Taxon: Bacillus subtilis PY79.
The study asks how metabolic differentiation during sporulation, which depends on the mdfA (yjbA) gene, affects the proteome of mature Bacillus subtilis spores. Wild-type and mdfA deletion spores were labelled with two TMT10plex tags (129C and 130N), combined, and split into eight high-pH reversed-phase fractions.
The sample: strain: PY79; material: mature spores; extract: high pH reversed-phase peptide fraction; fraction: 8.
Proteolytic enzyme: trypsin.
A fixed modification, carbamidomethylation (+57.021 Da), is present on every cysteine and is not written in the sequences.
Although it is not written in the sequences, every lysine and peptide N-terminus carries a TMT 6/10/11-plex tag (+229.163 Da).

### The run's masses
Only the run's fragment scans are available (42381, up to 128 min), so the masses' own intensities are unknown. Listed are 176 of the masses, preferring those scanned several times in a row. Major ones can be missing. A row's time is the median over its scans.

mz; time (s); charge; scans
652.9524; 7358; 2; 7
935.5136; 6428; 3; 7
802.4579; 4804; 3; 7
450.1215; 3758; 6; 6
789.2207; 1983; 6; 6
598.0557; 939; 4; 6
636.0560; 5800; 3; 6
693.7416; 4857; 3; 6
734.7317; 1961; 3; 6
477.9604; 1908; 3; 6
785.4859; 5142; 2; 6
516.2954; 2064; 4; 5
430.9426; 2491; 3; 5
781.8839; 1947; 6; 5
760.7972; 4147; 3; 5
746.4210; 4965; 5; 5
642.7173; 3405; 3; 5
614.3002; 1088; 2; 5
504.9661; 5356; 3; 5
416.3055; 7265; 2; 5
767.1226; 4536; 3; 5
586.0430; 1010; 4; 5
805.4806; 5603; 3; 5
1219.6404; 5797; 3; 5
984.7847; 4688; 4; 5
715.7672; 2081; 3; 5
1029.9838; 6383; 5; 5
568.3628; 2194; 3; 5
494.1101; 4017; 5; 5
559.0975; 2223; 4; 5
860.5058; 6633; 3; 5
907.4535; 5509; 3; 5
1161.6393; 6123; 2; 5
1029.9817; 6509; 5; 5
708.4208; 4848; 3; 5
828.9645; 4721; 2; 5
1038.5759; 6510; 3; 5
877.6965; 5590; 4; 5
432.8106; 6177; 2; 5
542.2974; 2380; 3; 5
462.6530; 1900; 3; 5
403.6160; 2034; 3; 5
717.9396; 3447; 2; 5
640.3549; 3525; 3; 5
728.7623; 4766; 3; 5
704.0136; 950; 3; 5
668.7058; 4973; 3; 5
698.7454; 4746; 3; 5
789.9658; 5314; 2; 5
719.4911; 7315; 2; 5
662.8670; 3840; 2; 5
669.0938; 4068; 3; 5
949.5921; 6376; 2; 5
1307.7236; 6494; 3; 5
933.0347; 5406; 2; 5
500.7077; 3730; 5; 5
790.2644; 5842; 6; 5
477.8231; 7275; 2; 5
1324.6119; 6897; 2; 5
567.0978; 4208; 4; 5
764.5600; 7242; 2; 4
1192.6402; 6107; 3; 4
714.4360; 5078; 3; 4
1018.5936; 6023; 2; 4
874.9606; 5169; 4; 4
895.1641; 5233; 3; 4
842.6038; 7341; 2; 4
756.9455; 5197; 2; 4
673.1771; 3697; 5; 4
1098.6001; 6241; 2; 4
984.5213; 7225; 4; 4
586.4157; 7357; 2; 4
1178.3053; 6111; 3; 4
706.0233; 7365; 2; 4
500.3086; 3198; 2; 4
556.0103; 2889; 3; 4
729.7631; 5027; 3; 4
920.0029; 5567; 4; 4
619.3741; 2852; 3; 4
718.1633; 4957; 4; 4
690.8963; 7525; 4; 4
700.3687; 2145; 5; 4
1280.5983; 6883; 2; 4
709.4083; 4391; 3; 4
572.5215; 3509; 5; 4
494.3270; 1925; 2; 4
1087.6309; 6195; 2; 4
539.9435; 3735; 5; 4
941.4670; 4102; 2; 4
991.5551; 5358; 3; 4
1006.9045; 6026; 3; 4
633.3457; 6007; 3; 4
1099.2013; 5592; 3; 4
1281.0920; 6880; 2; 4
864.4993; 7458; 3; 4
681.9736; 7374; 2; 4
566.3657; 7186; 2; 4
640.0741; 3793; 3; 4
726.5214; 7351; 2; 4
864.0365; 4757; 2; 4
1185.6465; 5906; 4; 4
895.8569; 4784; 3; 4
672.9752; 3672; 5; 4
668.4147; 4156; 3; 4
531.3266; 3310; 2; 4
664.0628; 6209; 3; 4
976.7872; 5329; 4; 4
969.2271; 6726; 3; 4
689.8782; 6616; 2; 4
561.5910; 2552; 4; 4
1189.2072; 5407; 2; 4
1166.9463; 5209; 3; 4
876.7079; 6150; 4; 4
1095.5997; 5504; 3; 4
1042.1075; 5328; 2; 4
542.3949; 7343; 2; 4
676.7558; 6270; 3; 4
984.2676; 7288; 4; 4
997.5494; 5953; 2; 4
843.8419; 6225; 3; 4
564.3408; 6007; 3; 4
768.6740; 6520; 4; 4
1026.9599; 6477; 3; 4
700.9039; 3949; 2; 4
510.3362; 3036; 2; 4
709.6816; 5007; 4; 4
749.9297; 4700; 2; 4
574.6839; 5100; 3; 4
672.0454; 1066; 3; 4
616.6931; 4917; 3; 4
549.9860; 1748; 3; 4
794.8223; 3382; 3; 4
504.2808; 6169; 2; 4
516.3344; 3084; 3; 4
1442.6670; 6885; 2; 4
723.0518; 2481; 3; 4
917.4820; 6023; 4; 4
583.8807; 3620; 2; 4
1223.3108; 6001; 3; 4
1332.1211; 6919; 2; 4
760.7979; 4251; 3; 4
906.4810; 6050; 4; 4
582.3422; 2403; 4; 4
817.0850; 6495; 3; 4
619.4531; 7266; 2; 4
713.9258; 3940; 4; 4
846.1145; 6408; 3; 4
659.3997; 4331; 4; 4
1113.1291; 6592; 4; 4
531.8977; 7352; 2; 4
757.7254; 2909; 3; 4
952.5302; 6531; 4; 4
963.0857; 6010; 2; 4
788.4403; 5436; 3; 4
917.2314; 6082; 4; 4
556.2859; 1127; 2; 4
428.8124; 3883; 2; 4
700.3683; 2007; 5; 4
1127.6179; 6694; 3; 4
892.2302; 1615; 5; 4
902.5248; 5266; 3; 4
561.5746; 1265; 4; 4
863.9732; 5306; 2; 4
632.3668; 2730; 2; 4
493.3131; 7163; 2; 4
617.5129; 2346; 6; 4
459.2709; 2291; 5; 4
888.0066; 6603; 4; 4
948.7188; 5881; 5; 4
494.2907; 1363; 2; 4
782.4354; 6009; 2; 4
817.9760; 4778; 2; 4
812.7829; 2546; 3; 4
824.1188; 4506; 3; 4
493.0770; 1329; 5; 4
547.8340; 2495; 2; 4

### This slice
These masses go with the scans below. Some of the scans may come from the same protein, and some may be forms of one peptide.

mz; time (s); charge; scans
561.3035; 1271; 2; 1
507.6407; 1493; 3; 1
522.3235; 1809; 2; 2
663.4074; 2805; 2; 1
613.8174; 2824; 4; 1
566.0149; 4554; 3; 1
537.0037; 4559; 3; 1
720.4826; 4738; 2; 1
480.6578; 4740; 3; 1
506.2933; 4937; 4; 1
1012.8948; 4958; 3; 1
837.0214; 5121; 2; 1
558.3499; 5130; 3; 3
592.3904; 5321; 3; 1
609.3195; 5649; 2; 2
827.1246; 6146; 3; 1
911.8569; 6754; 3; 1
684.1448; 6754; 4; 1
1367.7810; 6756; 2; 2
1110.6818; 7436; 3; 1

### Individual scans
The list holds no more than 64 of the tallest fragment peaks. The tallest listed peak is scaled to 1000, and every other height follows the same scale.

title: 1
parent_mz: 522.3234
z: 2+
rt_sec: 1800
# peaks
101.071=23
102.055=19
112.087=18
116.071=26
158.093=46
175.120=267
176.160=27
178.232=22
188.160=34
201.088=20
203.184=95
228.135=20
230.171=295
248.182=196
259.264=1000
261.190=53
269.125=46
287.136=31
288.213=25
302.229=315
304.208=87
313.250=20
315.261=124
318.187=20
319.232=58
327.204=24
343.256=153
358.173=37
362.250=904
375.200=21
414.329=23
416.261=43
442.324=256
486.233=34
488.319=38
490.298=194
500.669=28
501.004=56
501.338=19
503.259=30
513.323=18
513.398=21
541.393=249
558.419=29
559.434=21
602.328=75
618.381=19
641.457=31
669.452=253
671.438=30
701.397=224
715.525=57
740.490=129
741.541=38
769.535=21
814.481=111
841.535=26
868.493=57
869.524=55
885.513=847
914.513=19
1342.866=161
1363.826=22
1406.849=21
Peak assignments: 175.12 is y_1 +R, 375.20 is y_3 +AE, 503.26 is y_4 +Q, 602.33 is y_5 +V, 701.40 is y_6 +V, 343.26 is b_1 +I, 442.32 is b_2 +V, 541.39 is b_3 +V, 669.45 is b_4 +Q, 740.49 is b_5 +A, 158.09 is y_1-17, 287.14 is y_2-17, 358.17 is y_3-17, 486.23 is y_4-17, 315.26 is a_1, 414.33 is a_2, 513.40 is a_3, 641.46 is a_4, 513.32 is p-18^2, 327.20 is int(VVQ), 101.07 is Imm-Q, 102.06 is Imm-E, 112.09 is Imm-R-17, 230.17 is tag ion
Assignment: IVVQAER [0.99]

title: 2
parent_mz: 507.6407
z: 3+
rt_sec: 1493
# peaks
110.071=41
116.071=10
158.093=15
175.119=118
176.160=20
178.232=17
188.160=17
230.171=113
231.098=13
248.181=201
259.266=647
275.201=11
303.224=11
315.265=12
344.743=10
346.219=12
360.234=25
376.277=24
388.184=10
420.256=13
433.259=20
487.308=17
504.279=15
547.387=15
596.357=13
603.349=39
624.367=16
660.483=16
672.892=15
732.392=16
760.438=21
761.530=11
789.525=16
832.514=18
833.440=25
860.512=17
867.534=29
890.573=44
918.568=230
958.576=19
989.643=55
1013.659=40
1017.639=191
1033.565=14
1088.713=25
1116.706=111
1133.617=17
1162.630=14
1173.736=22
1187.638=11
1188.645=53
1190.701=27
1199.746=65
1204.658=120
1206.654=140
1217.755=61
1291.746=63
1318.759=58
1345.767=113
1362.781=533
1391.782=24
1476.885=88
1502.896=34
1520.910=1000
Peak assignments: 175.12 is y_1 +R, 504.28 is y_4 +VTE, 603.35 is y_5 +V, 732.39 is y_6 +E, 833.44 is y_7 +T, 1190.70 is y_8 +K, 344.74 is b_2^2 +TK, 789.53 is b_3 +T, 918.57 is b_4 +E, 1017.64 is b_5 +V, 1116.71 is b_6 +V, 1217.76 is b_7 +T, 158.09 is y_1-17, 388.18 is y_3-17, 1199.75 is b_7-18, 303.22 is a_1, 660.48 is a_2, 761.53 is a_3, 890.57 is a_4, 989.64 is a_5, 1088.71 is a_6, 1520.91 is p, 230.17 is tag ion
Assignment: TKTEVVTER [0.99]

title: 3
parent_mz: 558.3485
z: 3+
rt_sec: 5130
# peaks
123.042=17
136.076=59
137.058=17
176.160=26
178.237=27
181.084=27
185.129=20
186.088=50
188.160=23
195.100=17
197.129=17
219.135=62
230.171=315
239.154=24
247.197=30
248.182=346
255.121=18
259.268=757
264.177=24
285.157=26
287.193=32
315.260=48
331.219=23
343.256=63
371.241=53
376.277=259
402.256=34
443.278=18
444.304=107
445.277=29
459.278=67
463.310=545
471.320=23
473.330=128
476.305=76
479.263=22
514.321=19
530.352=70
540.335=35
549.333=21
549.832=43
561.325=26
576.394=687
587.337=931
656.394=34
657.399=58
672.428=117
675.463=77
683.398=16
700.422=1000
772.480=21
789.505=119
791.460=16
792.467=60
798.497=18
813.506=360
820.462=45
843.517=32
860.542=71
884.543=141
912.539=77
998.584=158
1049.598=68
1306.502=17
Peak assignments: 376.28 is y_1 +K, 463.31 is y_2 +S, 576.39 is y_3 +L, 675.46 is y_4 +V, 789.51 is y_5 +N, 860.54 is y_6 +A, 331.22 is b_1 +T, 402.26 is b_2 +A, 459.28 is b_3 +G, 587.34 is b_4 +Q, 700.42 is b_5 +I, 813.51 is b_6 +L, 884.54 is b_7 +A, 998.58 is b_8 +N, 772.48 is y_5-17, 843.52 is y_6-17, 683.40 is b_5-17, 672.43 is a_5, 185.13 is int(LA), 186.09 is int(GQ), 285.16 is int(ANV), 230.17 is tag ion
Assignment: TAGQILANVLSK [0.99]

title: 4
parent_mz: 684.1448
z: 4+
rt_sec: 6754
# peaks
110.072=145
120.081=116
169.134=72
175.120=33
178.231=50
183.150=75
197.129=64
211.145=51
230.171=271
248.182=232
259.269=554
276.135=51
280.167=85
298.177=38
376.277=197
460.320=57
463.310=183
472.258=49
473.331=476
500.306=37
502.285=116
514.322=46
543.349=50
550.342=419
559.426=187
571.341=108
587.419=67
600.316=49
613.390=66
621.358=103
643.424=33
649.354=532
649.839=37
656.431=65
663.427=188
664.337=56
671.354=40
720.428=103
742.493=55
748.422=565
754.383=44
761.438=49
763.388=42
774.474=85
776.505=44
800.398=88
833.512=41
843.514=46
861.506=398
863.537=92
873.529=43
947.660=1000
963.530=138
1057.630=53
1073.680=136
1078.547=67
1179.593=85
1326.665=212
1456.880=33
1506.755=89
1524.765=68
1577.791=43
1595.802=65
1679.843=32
Peak assignments: 376.28 is y_1 +K, 463.31 is y_2 +S, 550.34 is y_3 +S, 663.43 is y_4 +L, 776.51 is y_5 +L, 863.54 is y_6 +S, 1073.68 is y_8 +PL, 502.29 is b_4, 649.35 is b_5 +F, 748.42 is b_6 +V, 861.51 is b_7 +L, 1057.63 is b_9 +PV, 621.36 is a_5, 720.43 is a_6, 833.51 is a_7, 280.17 is int(PLS-18), 298.18 is int(PLS), 472.26 is int(PVFQ), 600.32 is int(PVFQQ), 671.35 is int(PVFQQA), 120.08 is Imm-F, 230.17 is tag ion
Assignment: GGGTFVLPVFQQAEPLSLLSSK [0.99]

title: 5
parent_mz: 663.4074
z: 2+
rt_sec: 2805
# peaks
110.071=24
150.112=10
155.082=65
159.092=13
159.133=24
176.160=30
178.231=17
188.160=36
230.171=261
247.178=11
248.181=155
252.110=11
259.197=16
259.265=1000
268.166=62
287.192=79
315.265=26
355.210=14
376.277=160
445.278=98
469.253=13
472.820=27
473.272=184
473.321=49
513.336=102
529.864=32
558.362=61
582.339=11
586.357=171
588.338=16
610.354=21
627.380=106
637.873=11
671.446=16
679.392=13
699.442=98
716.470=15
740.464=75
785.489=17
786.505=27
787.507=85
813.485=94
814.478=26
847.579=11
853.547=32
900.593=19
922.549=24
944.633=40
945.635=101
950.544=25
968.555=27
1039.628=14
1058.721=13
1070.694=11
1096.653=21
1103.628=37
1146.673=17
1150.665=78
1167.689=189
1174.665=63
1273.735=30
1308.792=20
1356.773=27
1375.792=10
Peak assignments: 376.28 is y_1 +K, 513.34 is y_2 +H, 627.38 is y_3 +N, 740.46 is y_4 +I, 853.55 is y_5 +I, 1039.63 is y_6 +W, 287.19 is b_1 +G, 473.27 is b_2 +W, 586.36 is b_3 +I, 699.44 is b_4 +I, 813.49 is b_5 +N, 950.54 is b_6 +H, 610.35 is y_3-17, 259.20 is a_1, 445.28 is a_2, 558.36 is a_3, 671.45 is a_4, 785.49 is a_5, 922.55 is a_6, 110.07 is Imm-H, 159.09 is Imm-W, 230.17 is tag ion
Assignment: GWIINHK [0.99]

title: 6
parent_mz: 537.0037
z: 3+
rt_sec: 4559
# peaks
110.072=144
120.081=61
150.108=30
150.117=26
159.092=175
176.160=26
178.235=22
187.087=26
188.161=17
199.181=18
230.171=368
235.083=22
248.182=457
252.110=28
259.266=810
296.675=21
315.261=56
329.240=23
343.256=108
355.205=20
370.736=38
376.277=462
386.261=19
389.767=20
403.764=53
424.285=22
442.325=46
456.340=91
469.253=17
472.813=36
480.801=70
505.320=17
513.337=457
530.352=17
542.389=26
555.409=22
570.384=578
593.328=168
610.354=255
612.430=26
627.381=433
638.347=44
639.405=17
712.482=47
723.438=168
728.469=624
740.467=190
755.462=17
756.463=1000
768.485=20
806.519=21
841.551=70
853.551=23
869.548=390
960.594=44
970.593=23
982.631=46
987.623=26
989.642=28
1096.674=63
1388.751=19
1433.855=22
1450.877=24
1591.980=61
Compared with scan 5, the neutral mass is about 283.19 Da heavier. Shared peaks include that scan's y_1, y_2, y_3, y_4 and y_5. Moved by the same mass: that scan's b_1 to 570.38 (b_4 here), b_2 to 756.46 (b_5 here), b_3 to 869.55 (b_6 here), b_4 to 982.63 (b_7 here), b_5 to 1096.67 (b_8 here).
Peak assignments: 376.28 is y_1 +K, 513.34 is y_2 +H, 627.38 is y_3 +N, 740.47 is y_4 +I, 370.74 is y_4^2, 853.55 is y_5 +I, 343.26 is b_1 +I, 456.34 is b_2 +L, 570.38 is b_4 +GG, 756.46 is b_5 +W, 869.55 is b_6 +I, 982.63 is b_7 +I, 1096.67 is b_8 +N, 610.35 is y_3-17, 723.44 is y_4-17, 315.26 is a_1, 542.39 is a_4, 728.47 is a_5, 841.55 is a_6, 252.11 is int(NH), 110.07 is Imm-H, 159.09 is Imm-W, 230.17 is tag ion
Assignment: ILGGWIINHK [0.99]

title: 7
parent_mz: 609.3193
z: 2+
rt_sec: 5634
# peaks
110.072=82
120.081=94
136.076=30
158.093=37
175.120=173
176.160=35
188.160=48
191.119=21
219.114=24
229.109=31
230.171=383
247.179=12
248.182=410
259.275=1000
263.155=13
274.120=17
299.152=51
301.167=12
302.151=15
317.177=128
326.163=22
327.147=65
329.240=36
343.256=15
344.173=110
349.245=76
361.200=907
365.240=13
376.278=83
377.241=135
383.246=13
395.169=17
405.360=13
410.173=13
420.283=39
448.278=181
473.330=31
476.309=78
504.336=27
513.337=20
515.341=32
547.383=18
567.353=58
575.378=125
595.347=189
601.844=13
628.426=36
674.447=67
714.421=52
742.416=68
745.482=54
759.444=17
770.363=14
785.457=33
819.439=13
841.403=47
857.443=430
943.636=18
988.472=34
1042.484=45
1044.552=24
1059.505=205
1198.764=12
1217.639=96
Peak assignments: 175.12 is y_1 +R, 361.20 is y_2 +W, 770.36 is y_5 +FFD, 841.40 is y_6 +A, 377.24 is b_1 +F, 448.28 is b_2 +A, 595.35 is b_3 +F, 742.42 is b_4 +F, 857.44 is b_5 +D, 158.09 is y_1-17, 344.17 is y_2-17, 349.25 is a_1, 420.28 is a_2, 567.35 is a_3, 714.42 is a_4, 1217.64 is p, 191.12 is int(AF-28), 219.11 is int(AF), 410.17 is int(FFD), 120.08 is Imm-F, 230.17 is tag ion
Assignment: FAFFDWR [0.99]

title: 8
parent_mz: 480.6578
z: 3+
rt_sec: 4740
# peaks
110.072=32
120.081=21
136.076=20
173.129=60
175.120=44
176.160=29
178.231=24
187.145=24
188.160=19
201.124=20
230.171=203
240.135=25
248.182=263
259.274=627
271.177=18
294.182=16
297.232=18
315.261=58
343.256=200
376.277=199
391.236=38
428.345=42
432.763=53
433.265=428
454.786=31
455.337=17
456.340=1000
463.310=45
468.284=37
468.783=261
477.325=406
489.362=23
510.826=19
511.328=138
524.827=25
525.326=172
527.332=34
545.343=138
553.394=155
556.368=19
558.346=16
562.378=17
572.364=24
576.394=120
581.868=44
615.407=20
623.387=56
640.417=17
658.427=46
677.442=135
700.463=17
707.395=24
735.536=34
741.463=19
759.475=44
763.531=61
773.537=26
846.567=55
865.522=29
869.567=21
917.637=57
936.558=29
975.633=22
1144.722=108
Peak assignments: 376.28 is y_1 +K, 477.33 is y_2 +T, 576.39 is y_3 +V, 677.44 is y_4 +T, 343.26 is b_1 +L, 456.34 is b_2 +L, 553.39 is b_3 +P, 763.53 is b_5 +PL, 869.57 is y_6-18, 846.57 is b_6-18, 315.26 is a_1, 428.35 is a_2, 735.54 is a_5, 173.13 is int(TV-28), 201.12 is int(TV), 230.17 is tag ion
Assignment: LLPPLTVTK [0.99]

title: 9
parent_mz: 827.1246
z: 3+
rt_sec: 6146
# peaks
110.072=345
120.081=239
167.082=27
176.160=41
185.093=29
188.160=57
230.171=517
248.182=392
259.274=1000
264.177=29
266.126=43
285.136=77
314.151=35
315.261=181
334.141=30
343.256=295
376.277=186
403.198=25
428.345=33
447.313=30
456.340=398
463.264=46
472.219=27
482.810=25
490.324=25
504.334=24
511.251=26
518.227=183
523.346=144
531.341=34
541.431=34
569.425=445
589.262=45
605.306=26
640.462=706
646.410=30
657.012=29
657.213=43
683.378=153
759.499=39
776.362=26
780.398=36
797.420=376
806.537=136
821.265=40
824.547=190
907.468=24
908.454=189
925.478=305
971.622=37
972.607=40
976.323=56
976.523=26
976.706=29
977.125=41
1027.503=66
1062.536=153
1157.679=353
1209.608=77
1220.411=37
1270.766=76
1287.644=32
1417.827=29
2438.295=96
Peak assignments: 376.28 is y_1 +K, 523.35 is y_2 +F, 683.38 is y_3 +C, 797.42 is y_4 +N, 925.48 is y_5 +Q, 1062.54 is y_6 +H, 1209.61 is y_7 +F, 605.31 is y_7^2, 343.26 is b_1 +I, 456.34 is b_2 +I, 569.43 is b_3 +I, 640.46 is b_4 +A, 824.55 is b_6 +PS, 971.62 is b_7 +F, 1157.68 is b_9 +AD, 1270.77 is b_10 +I, 1417.83 is b_11 +F, 780.40 is y_4-17, 908.45 is y_5-17, 806.54 is b_6-18, 315.26 is a_1, 428.35 is a_2, 541.43 is a_3, 167.08 is int(PS-18), 185.09 is int(PS), 266.13 is int(HQ), 285.14 is int(FH), 334.14 is int(FAD), 403.20 is int(APSF), 518.23 is int(PSFAD), 110.07 is Imm-H, 120.08 is Imm-F, 230.17 is tag ion
Assignment: IIIAPSFADIFHQNCFK [0.99]

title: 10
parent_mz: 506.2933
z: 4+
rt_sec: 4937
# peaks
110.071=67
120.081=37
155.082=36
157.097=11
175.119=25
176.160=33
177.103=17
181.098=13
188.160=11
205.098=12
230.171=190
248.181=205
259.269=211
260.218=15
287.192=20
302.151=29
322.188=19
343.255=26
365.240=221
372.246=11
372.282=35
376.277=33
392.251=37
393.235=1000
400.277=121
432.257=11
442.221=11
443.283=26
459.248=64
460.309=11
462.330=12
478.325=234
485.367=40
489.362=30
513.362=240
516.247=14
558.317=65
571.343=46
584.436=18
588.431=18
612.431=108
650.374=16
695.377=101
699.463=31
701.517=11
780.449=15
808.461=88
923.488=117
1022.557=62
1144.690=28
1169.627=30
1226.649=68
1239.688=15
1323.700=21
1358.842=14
Peak assignments: 175.12 is y_1 +R, 322.19 is y_2 +F, 459.25 is y_3 +H, 558.32 is y_4 +V, 695.38 is y_5 +H, 808.46 is y_6 +L, 923.49 is y_7 +D, 1022.56 is y_8 +V, 1169.63 is y_9 +F, 1226.65 is y_10 +G, 1323.70 is y_11 +P, 287.19 is b_1 +G, 400.28 is b_2 +L, 513.36 is b_3 +L, 612.43 is b_4 +V, 699.46 is b_5 +S, 442.22 is y_3-17, 372.28 is a_2, 485.37 is a_3, 584.44 is a_4, 302.15 is int(PGF), 516.25 is int(PGFVD), 110.07 is Imm-H, 120.08 is Imm-F, 230.17 is tag ion
Assignment: GLLVSPGFVDLHVHFR [0.99]

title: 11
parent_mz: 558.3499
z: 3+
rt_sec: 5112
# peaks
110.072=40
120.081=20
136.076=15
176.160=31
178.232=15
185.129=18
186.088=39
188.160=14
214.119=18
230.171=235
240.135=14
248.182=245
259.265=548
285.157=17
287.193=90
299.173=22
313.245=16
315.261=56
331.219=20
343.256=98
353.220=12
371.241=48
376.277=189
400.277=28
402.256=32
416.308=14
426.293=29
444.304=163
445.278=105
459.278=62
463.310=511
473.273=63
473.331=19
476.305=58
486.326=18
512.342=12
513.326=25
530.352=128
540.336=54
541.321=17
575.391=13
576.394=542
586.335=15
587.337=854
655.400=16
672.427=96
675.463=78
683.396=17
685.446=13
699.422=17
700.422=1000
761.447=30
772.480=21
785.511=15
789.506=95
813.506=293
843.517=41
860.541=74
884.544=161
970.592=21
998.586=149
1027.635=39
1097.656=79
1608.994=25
Same precursor as scan 3 and at about the same time. The peaks in common include scan 3's b_7, b_8, y_1, y_2, y_3, y_4, y_5 and y_6.
Peak assignments: 376.28 is y_1 +K, 463.31 is y_2 +S, 576.39 is y_3 +L, 675.46 is y_4 +V, 789.51 is y_5 +N, 860.54 is y_6 +A, 331.22 is b_1 +T, 402.26 is b_2 +A, 459.28 is b_3 +G, 587.34 is b_4 +Q, 700.42 is b_5 +I, 813.51 is b_6 +L, 884.54 is b_7 +A, 998.59 is b_8 +N, 1097.66 is b_9 +V, 772.48 is y_5-17, 843.52 is y_6-17, 683.40 is b_5-17, 672.43 is a_5, 785.51 is a_6, 970.59 is a_8, 185.13 is int(LA), 186.09 is int(GQ), 214.12 is int(NV), 285.16 is int(ANV), 299.17 is int(GQI), 230.17 is tag ion
Assignment: TAGQILANVLSK [0.99]

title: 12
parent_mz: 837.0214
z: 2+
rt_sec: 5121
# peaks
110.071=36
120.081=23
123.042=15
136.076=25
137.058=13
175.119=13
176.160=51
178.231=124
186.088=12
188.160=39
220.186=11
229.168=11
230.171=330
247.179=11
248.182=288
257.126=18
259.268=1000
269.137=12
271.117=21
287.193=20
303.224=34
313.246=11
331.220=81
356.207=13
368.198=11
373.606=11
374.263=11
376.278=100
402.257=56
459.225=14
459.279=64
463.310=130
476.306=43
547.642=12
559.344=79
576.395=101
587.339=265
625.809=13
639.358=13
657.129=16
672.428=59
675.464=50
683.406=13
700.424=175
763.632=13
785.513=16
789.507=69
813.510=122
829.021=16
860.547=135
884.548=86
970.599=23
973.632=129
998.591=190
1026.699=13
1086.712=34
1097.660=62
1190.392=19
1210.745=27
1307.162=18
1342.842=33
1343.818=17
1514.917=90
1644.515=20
Same neutral mass as scan 11, in a different charge state and at about the same time. The peaks in common include that scan's b_8, b_9, y_1, y_2, y_3, y_4, y_5 and y_6.
Peak assignments: 376.28 is y_1 +K, 463.31 is y_2 +S, 576.40 is y_3 +L, 675.46 is y_4 +V, 789.51 is y_5 +N, 860.55 is y_6 +A, 973.63 is y_7 +L, 1086.71 is y_8 +I, 1342.84 is y_11 +AGQ, 331.22 is b_1 +T, 402.26 is b_2 +A, 459.28 is b_3 +G, 587.34 is b_4 +Q, 700.42 is b_5 +I, 813.51 is b_6 +L, 884.55 is b_7 +A, 998.59 is b_8 +N, 1097.66 is b_9 +V, 1210.75 is b_10 +L, 303.22 is a_1, 374.26 is a_2, 559.34 is a_4, 672.43 is a_5, 785.51 is a_6, 970.60 is a_8, 186.09 is int(GQ), 257.13 is int(AGQ), 230.17 is tag ion
Assignment: TAGQILANVLSK [0.99]

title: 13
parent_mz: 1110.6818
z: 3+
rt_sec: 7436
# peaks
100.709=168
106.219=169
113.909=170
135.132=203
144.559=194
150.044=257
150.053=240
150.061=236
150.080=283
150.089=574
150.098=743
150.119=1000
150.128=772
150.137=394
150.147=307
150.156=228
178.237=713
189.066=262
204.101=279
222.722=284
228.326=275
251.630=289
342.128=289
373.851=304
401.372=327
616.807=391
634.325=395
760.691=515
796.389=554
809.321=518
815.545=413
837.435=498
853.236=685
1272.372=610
Peak assignments: none made
Assignment: no reliable match

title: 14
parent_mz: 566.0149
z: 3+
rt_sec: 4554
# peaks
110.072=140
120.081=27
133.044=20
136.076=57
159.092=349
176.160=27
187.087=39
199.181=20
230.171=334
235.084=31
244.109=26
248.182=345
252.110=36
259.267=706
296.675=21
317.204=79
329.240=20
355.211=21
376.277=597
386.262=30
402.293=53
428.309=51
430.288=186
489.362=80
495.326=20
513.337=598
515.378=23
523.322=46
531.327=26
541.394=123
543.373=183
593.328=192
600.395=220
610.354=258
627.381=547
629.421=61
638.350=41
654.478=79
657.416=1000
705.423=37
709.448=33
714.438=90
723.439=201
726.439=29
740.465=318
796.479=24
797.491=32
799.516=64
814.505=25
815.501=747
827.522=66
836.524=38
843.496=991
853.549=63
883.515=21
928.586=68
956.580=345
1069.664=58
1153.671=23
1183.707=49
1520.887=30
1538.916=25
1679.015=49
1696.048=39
Against scan 6, this peptide measures about 87.03 Da heavier. Recurring here: that scan's y_1, y_2, y_3, y_4 and y_5. Moved by the same mass: that scan's b_1 to 430.29 (b_2 here), b_2 to 543.37 (b_3 here), b_4 to 657.42 (b_5 here), b_5 to 843.50 (b_6 here), b_6 to 956.58 (b_7 here).
Peak assignments: 376.28 is y_1 +K, 513.34 is y_2 +H, 627.38 is y_3 +N, 740.47 is y_4 +I, 853.55 is y_5 +I, 1153.67 is y_8 +GGW, 317.20 is b_1 +S, 430.29 is b_2 +I, 543.37 is b_3 +L, 600.40 is b_4 +G, 657.42 is b_5 +G, 843.50 is b_6 +W, 956.58 is b_7 +I, 1069.66 is b_8 +I, 1183.71 is b_9 +N, 495.33 is y_2-18, 610.35 is y_3-17, 723.44 is y_4-17, 836.52 is y_5-17, 402.29 is a_2, 515.38 is a_3, 629.42 is a_5, 815.50 is a_6, 928.59 is a_7, 1696.05 is p, 244.11 is int(GW), 252.11 is int(NH), 110.07 is Imm-H, 159.09 is Imm-W, 230.17 is tag ion
Assignment: SILGGWIINHK [0.99]

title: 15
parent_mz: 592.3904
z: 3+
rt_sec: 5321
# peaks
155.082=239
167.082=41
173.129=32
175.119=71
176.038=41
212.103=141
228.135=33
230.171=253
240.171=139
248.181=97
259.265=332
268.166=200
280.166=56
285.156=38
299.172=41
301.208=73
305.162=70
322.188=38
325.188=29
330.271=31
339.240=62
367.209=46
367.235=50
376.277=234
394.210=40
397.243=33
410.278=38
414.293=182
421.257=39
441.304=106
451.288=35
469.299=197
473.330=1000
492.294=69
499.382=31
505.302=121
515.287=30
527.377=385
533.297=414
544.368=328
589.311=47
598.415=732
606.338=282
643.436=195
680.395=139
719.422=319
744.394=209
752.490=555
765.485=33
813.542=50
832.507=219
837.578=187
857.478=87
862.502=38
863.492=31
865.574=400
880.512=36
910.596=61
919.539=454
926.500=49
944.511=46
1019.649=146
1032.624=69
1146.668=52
Peak assignments: 376.28 is y_1 +K, 473.33 is y_2 +P, 544.37 is y_3 +A, 643.44 is y_4 +V, 813.54 is y_6 +GI, 910.60 is y_7 +P, 301.21 is b_1 +A, 414.29 is b_2 +L, 527.38 is b_3 +L, 598.42 is b_4 +A, 752.49 is b_6 +PG, 865.57 is b_7 +L, 1019.65 is b_9 +PG, 499.38 is a_3, 837.58 is a_7, 155.08 is int(PG), 268.17 is int(PGL), 325.19 is int(GLPG), 367.24 is int(PGIV), 230.17 is tag ion
Assignment: ALLAPGLPGIVAPK [0.99]

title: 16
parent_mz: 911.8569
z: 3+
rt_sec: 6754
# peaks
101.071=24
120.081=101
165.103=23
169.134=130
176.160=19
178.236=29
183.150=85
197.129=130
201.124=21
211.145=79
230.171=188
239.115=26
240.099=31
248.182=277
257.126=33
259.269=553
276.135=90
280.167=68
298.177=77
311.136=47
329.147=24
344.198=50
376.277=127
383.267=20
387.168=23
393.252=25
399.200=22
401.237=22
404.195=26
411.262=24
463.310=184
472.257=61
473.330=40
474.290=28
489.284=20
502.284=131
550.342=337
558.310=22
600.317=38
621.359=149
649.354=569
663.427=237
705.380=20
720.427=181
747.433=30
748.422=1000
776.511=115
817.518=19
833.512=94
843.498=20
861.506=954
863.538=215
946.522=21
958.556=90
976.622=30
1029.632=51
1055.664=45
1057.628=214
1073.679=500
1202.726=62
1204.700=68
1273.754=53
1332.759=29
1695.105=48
Same neutral mass as scan 4, in a different charge state and at about the same time. Shared peaks include that scan's b_9, y_1, y_2, y_3, y_4, y_5, y_6 and y_8.
Peak assignments: 376.28 is y_1 +K, 463.31 is y_2 +S, 550.34 is y_3 +S, 663.43 is y_4 +L, 776.51 is y_5 +L, 863.54 is y_6 +S, 976.62 is y_7 +L, 1073.68 is y_8 +P, 1202.73 is y_9 +E, 1273.75 is y_10 +A, 401.24 is b_3 +GGG, 502.28 is b_4 +T, 649.35 is b_5 +F, 748.42 is b_6 +V, 861.51 is b_7 +L, 958.56 is b_8 +P, 1057.63 is b_9 +V, 1204.70 is b_10 +F, 1332.76 is b_11 +Q, 1055.66 is y_8-18, 843.50 is b_7-18, 474.29 is a_4, 621.36 is a_5, 720.43 is a_6, 833.51 is a_7, 1029.63 is a_9, 169.13 is int(PV-28), 183.15 is int(LP-28), 197.13 is int(PV), 201.12 is int(LS), 211.15 is int(LP), 257.13 is int(QQ), 276.14 is int(FQ), 280.17 is int(PLS-18), 298.18 is int(PLS), 311.14 is int(QAE-18), 329.15 is int(QAE), 344.20 is int(PVF), 404.20 is int(FQQ), 411.26 is int(PLSL), 472.26 is int(PVFQ), 600.32 is int(PVFQQ), 101.07 is Imm-Q, 120.08 is Imm-F, 230.17 is tag ion
Assignment: GGGTFVLPVFQQAEPLSLLSSK [0.99]

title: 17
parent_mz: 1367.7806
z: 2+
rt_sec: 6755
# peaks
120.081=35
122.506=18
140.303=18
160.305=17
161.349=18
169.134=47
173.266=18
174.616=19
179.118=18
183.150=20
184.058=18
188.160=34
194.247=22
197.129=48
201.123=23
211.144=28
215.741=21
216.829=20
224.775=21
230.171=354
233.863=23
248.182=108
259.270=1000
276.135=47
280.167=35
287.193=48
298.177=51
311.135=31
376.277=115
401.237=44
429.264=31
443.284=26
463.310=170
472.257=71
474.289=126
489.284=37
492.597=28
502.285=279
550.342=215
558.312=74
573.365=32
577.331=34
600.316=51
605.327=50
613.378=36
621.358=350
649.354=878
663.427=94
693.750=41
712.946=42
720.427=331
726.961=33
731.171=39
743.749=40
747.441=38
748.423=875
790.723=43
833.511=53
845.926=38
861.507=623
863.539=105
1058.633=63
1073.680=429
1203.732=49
Peak assignments: 376.28 is y_1 +K, 463.31 is y_2 +S, 550.34 is y_3 +S, 663.43 is y_4 +L, 863.54 is y_6 +SL, 1073.68 is y_8 +PL, 287.19 is b_1 +G, 401.24 is b_3 +GG, 502.29 is b_4 +T, 649.35 is b_5 +F, 748.42 is b_6 +V, 861.51 is b_7 +L, 474.29 is a_4, 621.36 is a_5, 720.43 is a_6, 833.51 is a_7, 169.13 is int(PV-28), 183.15 is int(LP-28), 197.13 is int(PV), 201.12 is int(LS), 211.14 is int(LP), 276.14 is int(FQ), 280.17 is int(PLS-18), 298.18 is int(PLS), 472.26 is int(PVFQ), 600.32 is int(PVFQQ), 120.08 is Imm-F, 230.17 is tag ion
Assignment: GGGTFVLPVFQQAEPLSLLSSK selected as M+1 [0.85] / GGGTFVLPVFQ[+0.9840]QAEPLSLLSSK [0.05] / GGGTFVLPVFQQ[+0.9840]AEPLSLLSSK [0.05]
Either deamidation, or the instrument picked a heavier isotope.

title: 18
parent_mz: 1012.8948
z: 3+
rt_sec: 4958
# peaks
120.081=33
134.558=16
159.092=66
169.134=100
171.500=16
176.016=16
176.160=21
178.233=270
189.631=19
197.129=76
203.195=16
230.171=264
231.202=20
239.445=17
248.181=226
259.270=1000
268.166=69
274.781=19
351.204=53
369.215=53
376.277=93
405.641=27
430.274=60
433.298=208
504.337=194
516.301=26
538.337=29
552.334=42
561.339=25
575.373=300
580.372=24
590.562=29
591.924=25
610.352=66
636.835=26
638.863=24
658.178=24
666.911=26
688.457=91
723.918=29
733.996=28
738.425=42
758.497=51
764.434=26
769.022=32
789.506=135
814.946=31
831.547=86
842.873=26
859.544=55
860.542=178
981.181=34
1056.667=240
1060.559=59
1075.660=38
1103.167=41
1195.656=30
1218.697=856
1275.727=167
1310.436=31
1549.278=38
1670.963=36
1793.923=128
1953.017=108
Peak assignments: 376.28 is y_1 +K, 433.30 is y_2 +G, 504.34 is y_3 +A, 575.37 is y_4 +A, 688.46 is y_5 +I, 789.51 is y_6 +T, 860.54 is y_7 +A, 1056.67 is y_9 +PV, 758.50 is b_3 +GKN, 859.54 is b_4 +T, 430.27 is b_4^2, 552.33 is b_6^2 +PF, 1218.70 is b_7 +N[+0.9840], 1275.73 is b_8 +G, 738.43 is b_10^2 +IS, 1793.92 is b_13 +CTG, 831.55 is a_4, 169.13 is int(PV-28), 197.13 is int(PV), 268.17 is int(PVA), 369.22 is int(PVAT), 120.08 is Imm-F, 159.09 is Imm-W, 230.17 is tag ion
Assignment: GKNTPFN[+0.9840]GISCTGWPVATIAAGK selected as M+1 [0.90]

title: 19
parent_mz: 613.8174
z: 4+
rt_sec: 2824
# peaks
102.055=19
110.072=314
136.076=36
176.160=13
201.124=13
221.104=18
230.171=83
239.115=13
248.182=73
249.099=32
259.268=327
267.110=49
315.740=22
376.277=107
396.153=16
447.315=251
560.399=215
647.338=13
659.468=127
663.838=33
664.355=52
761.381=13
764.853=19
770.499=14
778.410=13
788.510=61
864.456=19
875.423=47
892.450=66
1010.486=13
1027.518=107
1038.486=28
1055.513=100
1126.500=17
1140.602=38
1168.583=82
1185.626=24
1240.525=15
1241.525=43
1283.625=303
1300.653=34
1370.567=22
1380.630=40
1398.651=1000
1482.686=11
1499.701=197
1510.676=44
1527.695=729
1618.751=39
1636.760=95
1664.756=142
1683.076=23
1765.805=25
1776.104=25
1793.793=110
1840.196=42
Peak assignments: 376.28 is y_1 +K, 447.32 is y_2 +A, 560.40 is y_3 +I, 659.47 is y_4 +V, 788.51 is y_5 +E, 778.41 is b_4, 892.45 is b_5 +N, 1055.51 is b_6 +Y, 1283.63 is b_8 +LD, 1398.65 is b_9 +D, 1527.70 is b_10 +E, 1664.76 is b_11 +H, 1793.79 is b_12 +E, 770.50 is y_5-18, 647.34 is b_3-17, 761.38 is b_4-17, 875.42 is b_5-17, 1038.49 is b_6-17, 1380.63 is b_9-18, 1510.68 is b_10-17, 864.46 is a_5, 1027.52 is a_6, 1499.70 is a_10, 1636.76 is a_11, 1765.81 is a_12, 239.12 is int(EH-28), 249.10 is int(EH-18), 267.11 is int(EH), 396.15 is int(EHE), 102.06 is Imm-E, 110.07 is Imm-H, 136.08 is Imm-Y, 230.17 is tag ion
Assignment: YRDNNYLDDEHEVIAK [0.99]

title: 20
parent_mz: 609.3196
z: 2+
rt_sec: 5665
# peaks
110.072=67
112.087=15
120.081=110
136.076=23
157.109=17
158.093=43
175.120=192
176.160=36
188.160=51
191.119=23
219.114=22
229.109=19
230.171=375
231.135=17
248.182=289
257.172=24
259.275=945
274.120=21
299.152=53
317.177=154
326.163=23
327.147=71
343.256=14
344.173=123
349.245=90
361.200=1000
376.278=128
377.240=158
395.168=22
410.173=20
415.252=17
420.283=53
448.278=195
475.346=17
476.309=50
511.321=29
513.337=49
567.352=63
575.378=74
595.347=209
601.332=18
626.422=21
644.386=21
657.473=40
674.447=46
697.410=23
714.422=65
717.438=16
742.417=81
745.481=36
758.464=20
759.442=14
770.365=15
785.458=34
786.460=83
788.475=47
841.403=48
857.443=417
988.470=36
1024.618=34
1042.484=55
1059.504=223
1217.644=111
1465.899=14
The same precursor as scan 7. Shared peaks include scan 7's b_2, b_3, b_4, b_5, y_1, y_2, y_5 and y_6.
Peak assignments: 175.12 is y_1 +R, 361.20 is y_2 +W, 770.37 is y_5 +FFD, 841.40 is y_6 +A, 377.24 is b_1 +F, 448.28 is b_2 +A, 595.35 is b_3 +F, 742.42 is b_4 +F, 857.44 is b_5 +D, 157.11 is y_1-18, 158.09 is y_1-17, 344.17 is y_2-17, 349.25 is a_1, 420.28 is a_2, 567.35 is a_3, 714.42 is a_4, 1217.64 is p, 191.12 is int(AF-28), 219.11 is int(AF), 410.17 is int(FFD), 112.09 is Imm-R-17, 120.08 is Imm-F, 230.17 is tag ion
Assignment: FAFFDWR [0.99]

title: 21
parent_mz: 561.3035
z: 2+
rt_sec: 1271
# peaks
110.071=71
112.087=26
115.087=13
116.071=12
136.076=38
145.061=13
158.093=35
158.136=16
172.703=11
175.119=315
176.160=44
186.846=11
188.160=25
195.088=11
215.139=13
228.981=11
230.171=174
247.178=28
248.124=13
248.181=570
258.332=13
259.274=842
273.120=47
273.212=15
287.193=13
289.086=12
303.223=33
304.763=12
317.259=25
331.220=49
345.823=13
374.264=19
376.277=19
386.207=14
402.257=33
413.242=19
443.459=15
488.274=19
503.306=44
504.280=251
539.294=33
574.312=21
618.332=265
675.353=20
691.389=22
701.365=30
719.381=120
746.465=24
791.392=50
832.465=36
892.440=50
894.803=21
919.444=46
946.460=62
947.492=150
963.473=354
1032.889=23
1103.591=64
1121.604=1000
Peak assignments: 175.12 is y_1 +R, 504.28 is y_4 +TLD, 791.39 is y_7 +ATD, 331.22 is b_1 +T, 402.26 is b_2 +A, 503.31 is b_3 +T, 618.33 is b_4 +D, 719.38 is b_5 +T, 832.47 is b_6 +L, 947.49 is b_7 +D, 158.09 is y_1-17, 273.12 is y_2-17, 386.21 is y_3-17, 701.37 is b_5-18, 303.22 is a_1, 374.26 is a_2, 691.39 is a_5, 1121.60 is p, 112.09 is Imm-R-17, 230.17 is tag ion
Assignment: TATDTLDR [0.99]

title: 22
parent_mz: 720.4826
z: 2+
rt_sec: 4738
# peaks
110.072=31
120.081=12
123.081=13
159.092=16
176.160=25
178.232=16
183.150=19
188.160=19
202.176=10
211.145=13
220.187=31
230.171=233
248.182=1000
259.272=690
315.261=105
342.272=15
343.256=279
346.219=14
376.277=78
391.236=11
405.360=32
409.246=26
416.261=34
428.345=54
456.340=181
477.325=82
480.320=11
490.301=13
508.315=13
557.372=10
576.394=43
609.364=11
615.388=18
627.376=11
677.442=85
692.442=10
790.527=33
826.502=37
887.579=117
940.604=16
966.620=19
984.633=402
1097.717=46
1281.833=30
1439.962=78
The same neutral mass as scan 8, at another charge and at about the same time. Recurring here: that scan's b_1, b_2, y_1, y_2, y_3 and y_4.
Peak assignments: 376.28 is y_1 +K, 477.33 is y_2 +T, 576.39 is y_3 +V, 677.44 is y_4 +T, 790.53 is y_5 +L, 887.58 is y_6 +P, 984.63 is y_7 +P, 1097.72 is y_8 +L, 343.26 is b_1 +L, 456.34 is b_2 +L, 966.62 is y_7-18, 315.26 is a_1, 428.35 is a_2, 1439.96 is p, 409.25 is int(PPLT), 508.32 is int(PPLTV), 609.36 is int(PPLTVT), 230.17 is tag ion
Assignment: LLPPLTVTK [0.99]

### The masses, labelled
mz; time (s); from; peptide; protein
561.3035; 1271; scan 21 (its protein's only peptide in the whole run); TATDTLDR; uppP (rests on one peptide)
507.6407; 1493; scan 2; TKTEVVTER; cotE
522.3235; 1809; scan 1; IVVQAER; cotE
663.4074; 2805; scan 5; GWIINHK; cotE
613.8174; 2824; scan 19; YRDNNYLDDEHEVIAK; cotE
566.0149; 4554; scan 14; SILGGWIINHK; cotE
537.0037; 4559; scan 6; ILGGWIINHK; cotE
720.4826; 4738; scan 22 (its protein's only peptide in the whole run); LLPPLTVTK; argD (rests on one peptide)
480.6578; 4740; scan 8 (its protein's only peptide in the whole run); LLPPLTVTK; argD (rests on one peptide)
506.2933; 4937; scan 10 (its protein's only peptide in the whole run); GLLVSPGFVDLHVHFR; pyrC (rests on one peptide)
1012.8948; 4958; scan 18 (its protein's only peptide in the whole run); GKNTPFN[+0.9840]GISCTGWPVATIAAGK selected as M+1; pyrC (rests on one peptide)
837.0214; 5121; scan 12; TAGQILANVLSK; dpaA
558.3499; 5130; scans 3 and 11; TAGQILANVLSK; dpaA
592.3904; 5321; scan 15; ALLAPGLPGIVAPK; dpaA
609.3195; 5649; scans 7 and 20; FAFFDWR; leuD
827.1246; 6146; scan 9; IIIAPSFADIFHQNCFK; leuD
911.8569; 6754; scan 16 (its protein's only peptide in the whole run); GGGTFVLPVFQQAEPLSLLSSK; floT (rests on one peptide)
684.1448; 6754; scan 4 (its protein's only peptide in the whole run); GGGTFVLPVFQQAEPLSLLSSK; floT (rests on one peptide)
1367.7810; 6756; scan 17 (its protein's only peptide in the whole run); GGGTFVLPVFQQAEPLSLLSSK selected as M+1; floT (rests on one peptide)
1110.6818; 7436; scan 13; not assigned; -

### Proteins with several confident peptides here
- Scans 1, 2, 5, 6, 14 and 19: 6 peptides of Spore coat protein E (cotE, P14016). These scans cover residues 34-44, 72-80, 91-106 and 125-131 of its 181 residues.
- Scans 3, 11, 12 and 15: 2 peptides of Dipicolinate synthase subunit A (dpaA, Q04809). These scans cover residues 261-286 of its 297 residues.
- Scans 7, 9 and 20: 2 peptides of 3-isopropylmalate dehydratase small subunit (leuD, P94568). These scans cover residues 41-47 and 97-113 of its 199 residues.
- Scans 10 and 18: 2 peptides of Dihydroorotase (pyrC, P25995). These scans cover residues 48-63 and 396-418 of its 428 residues.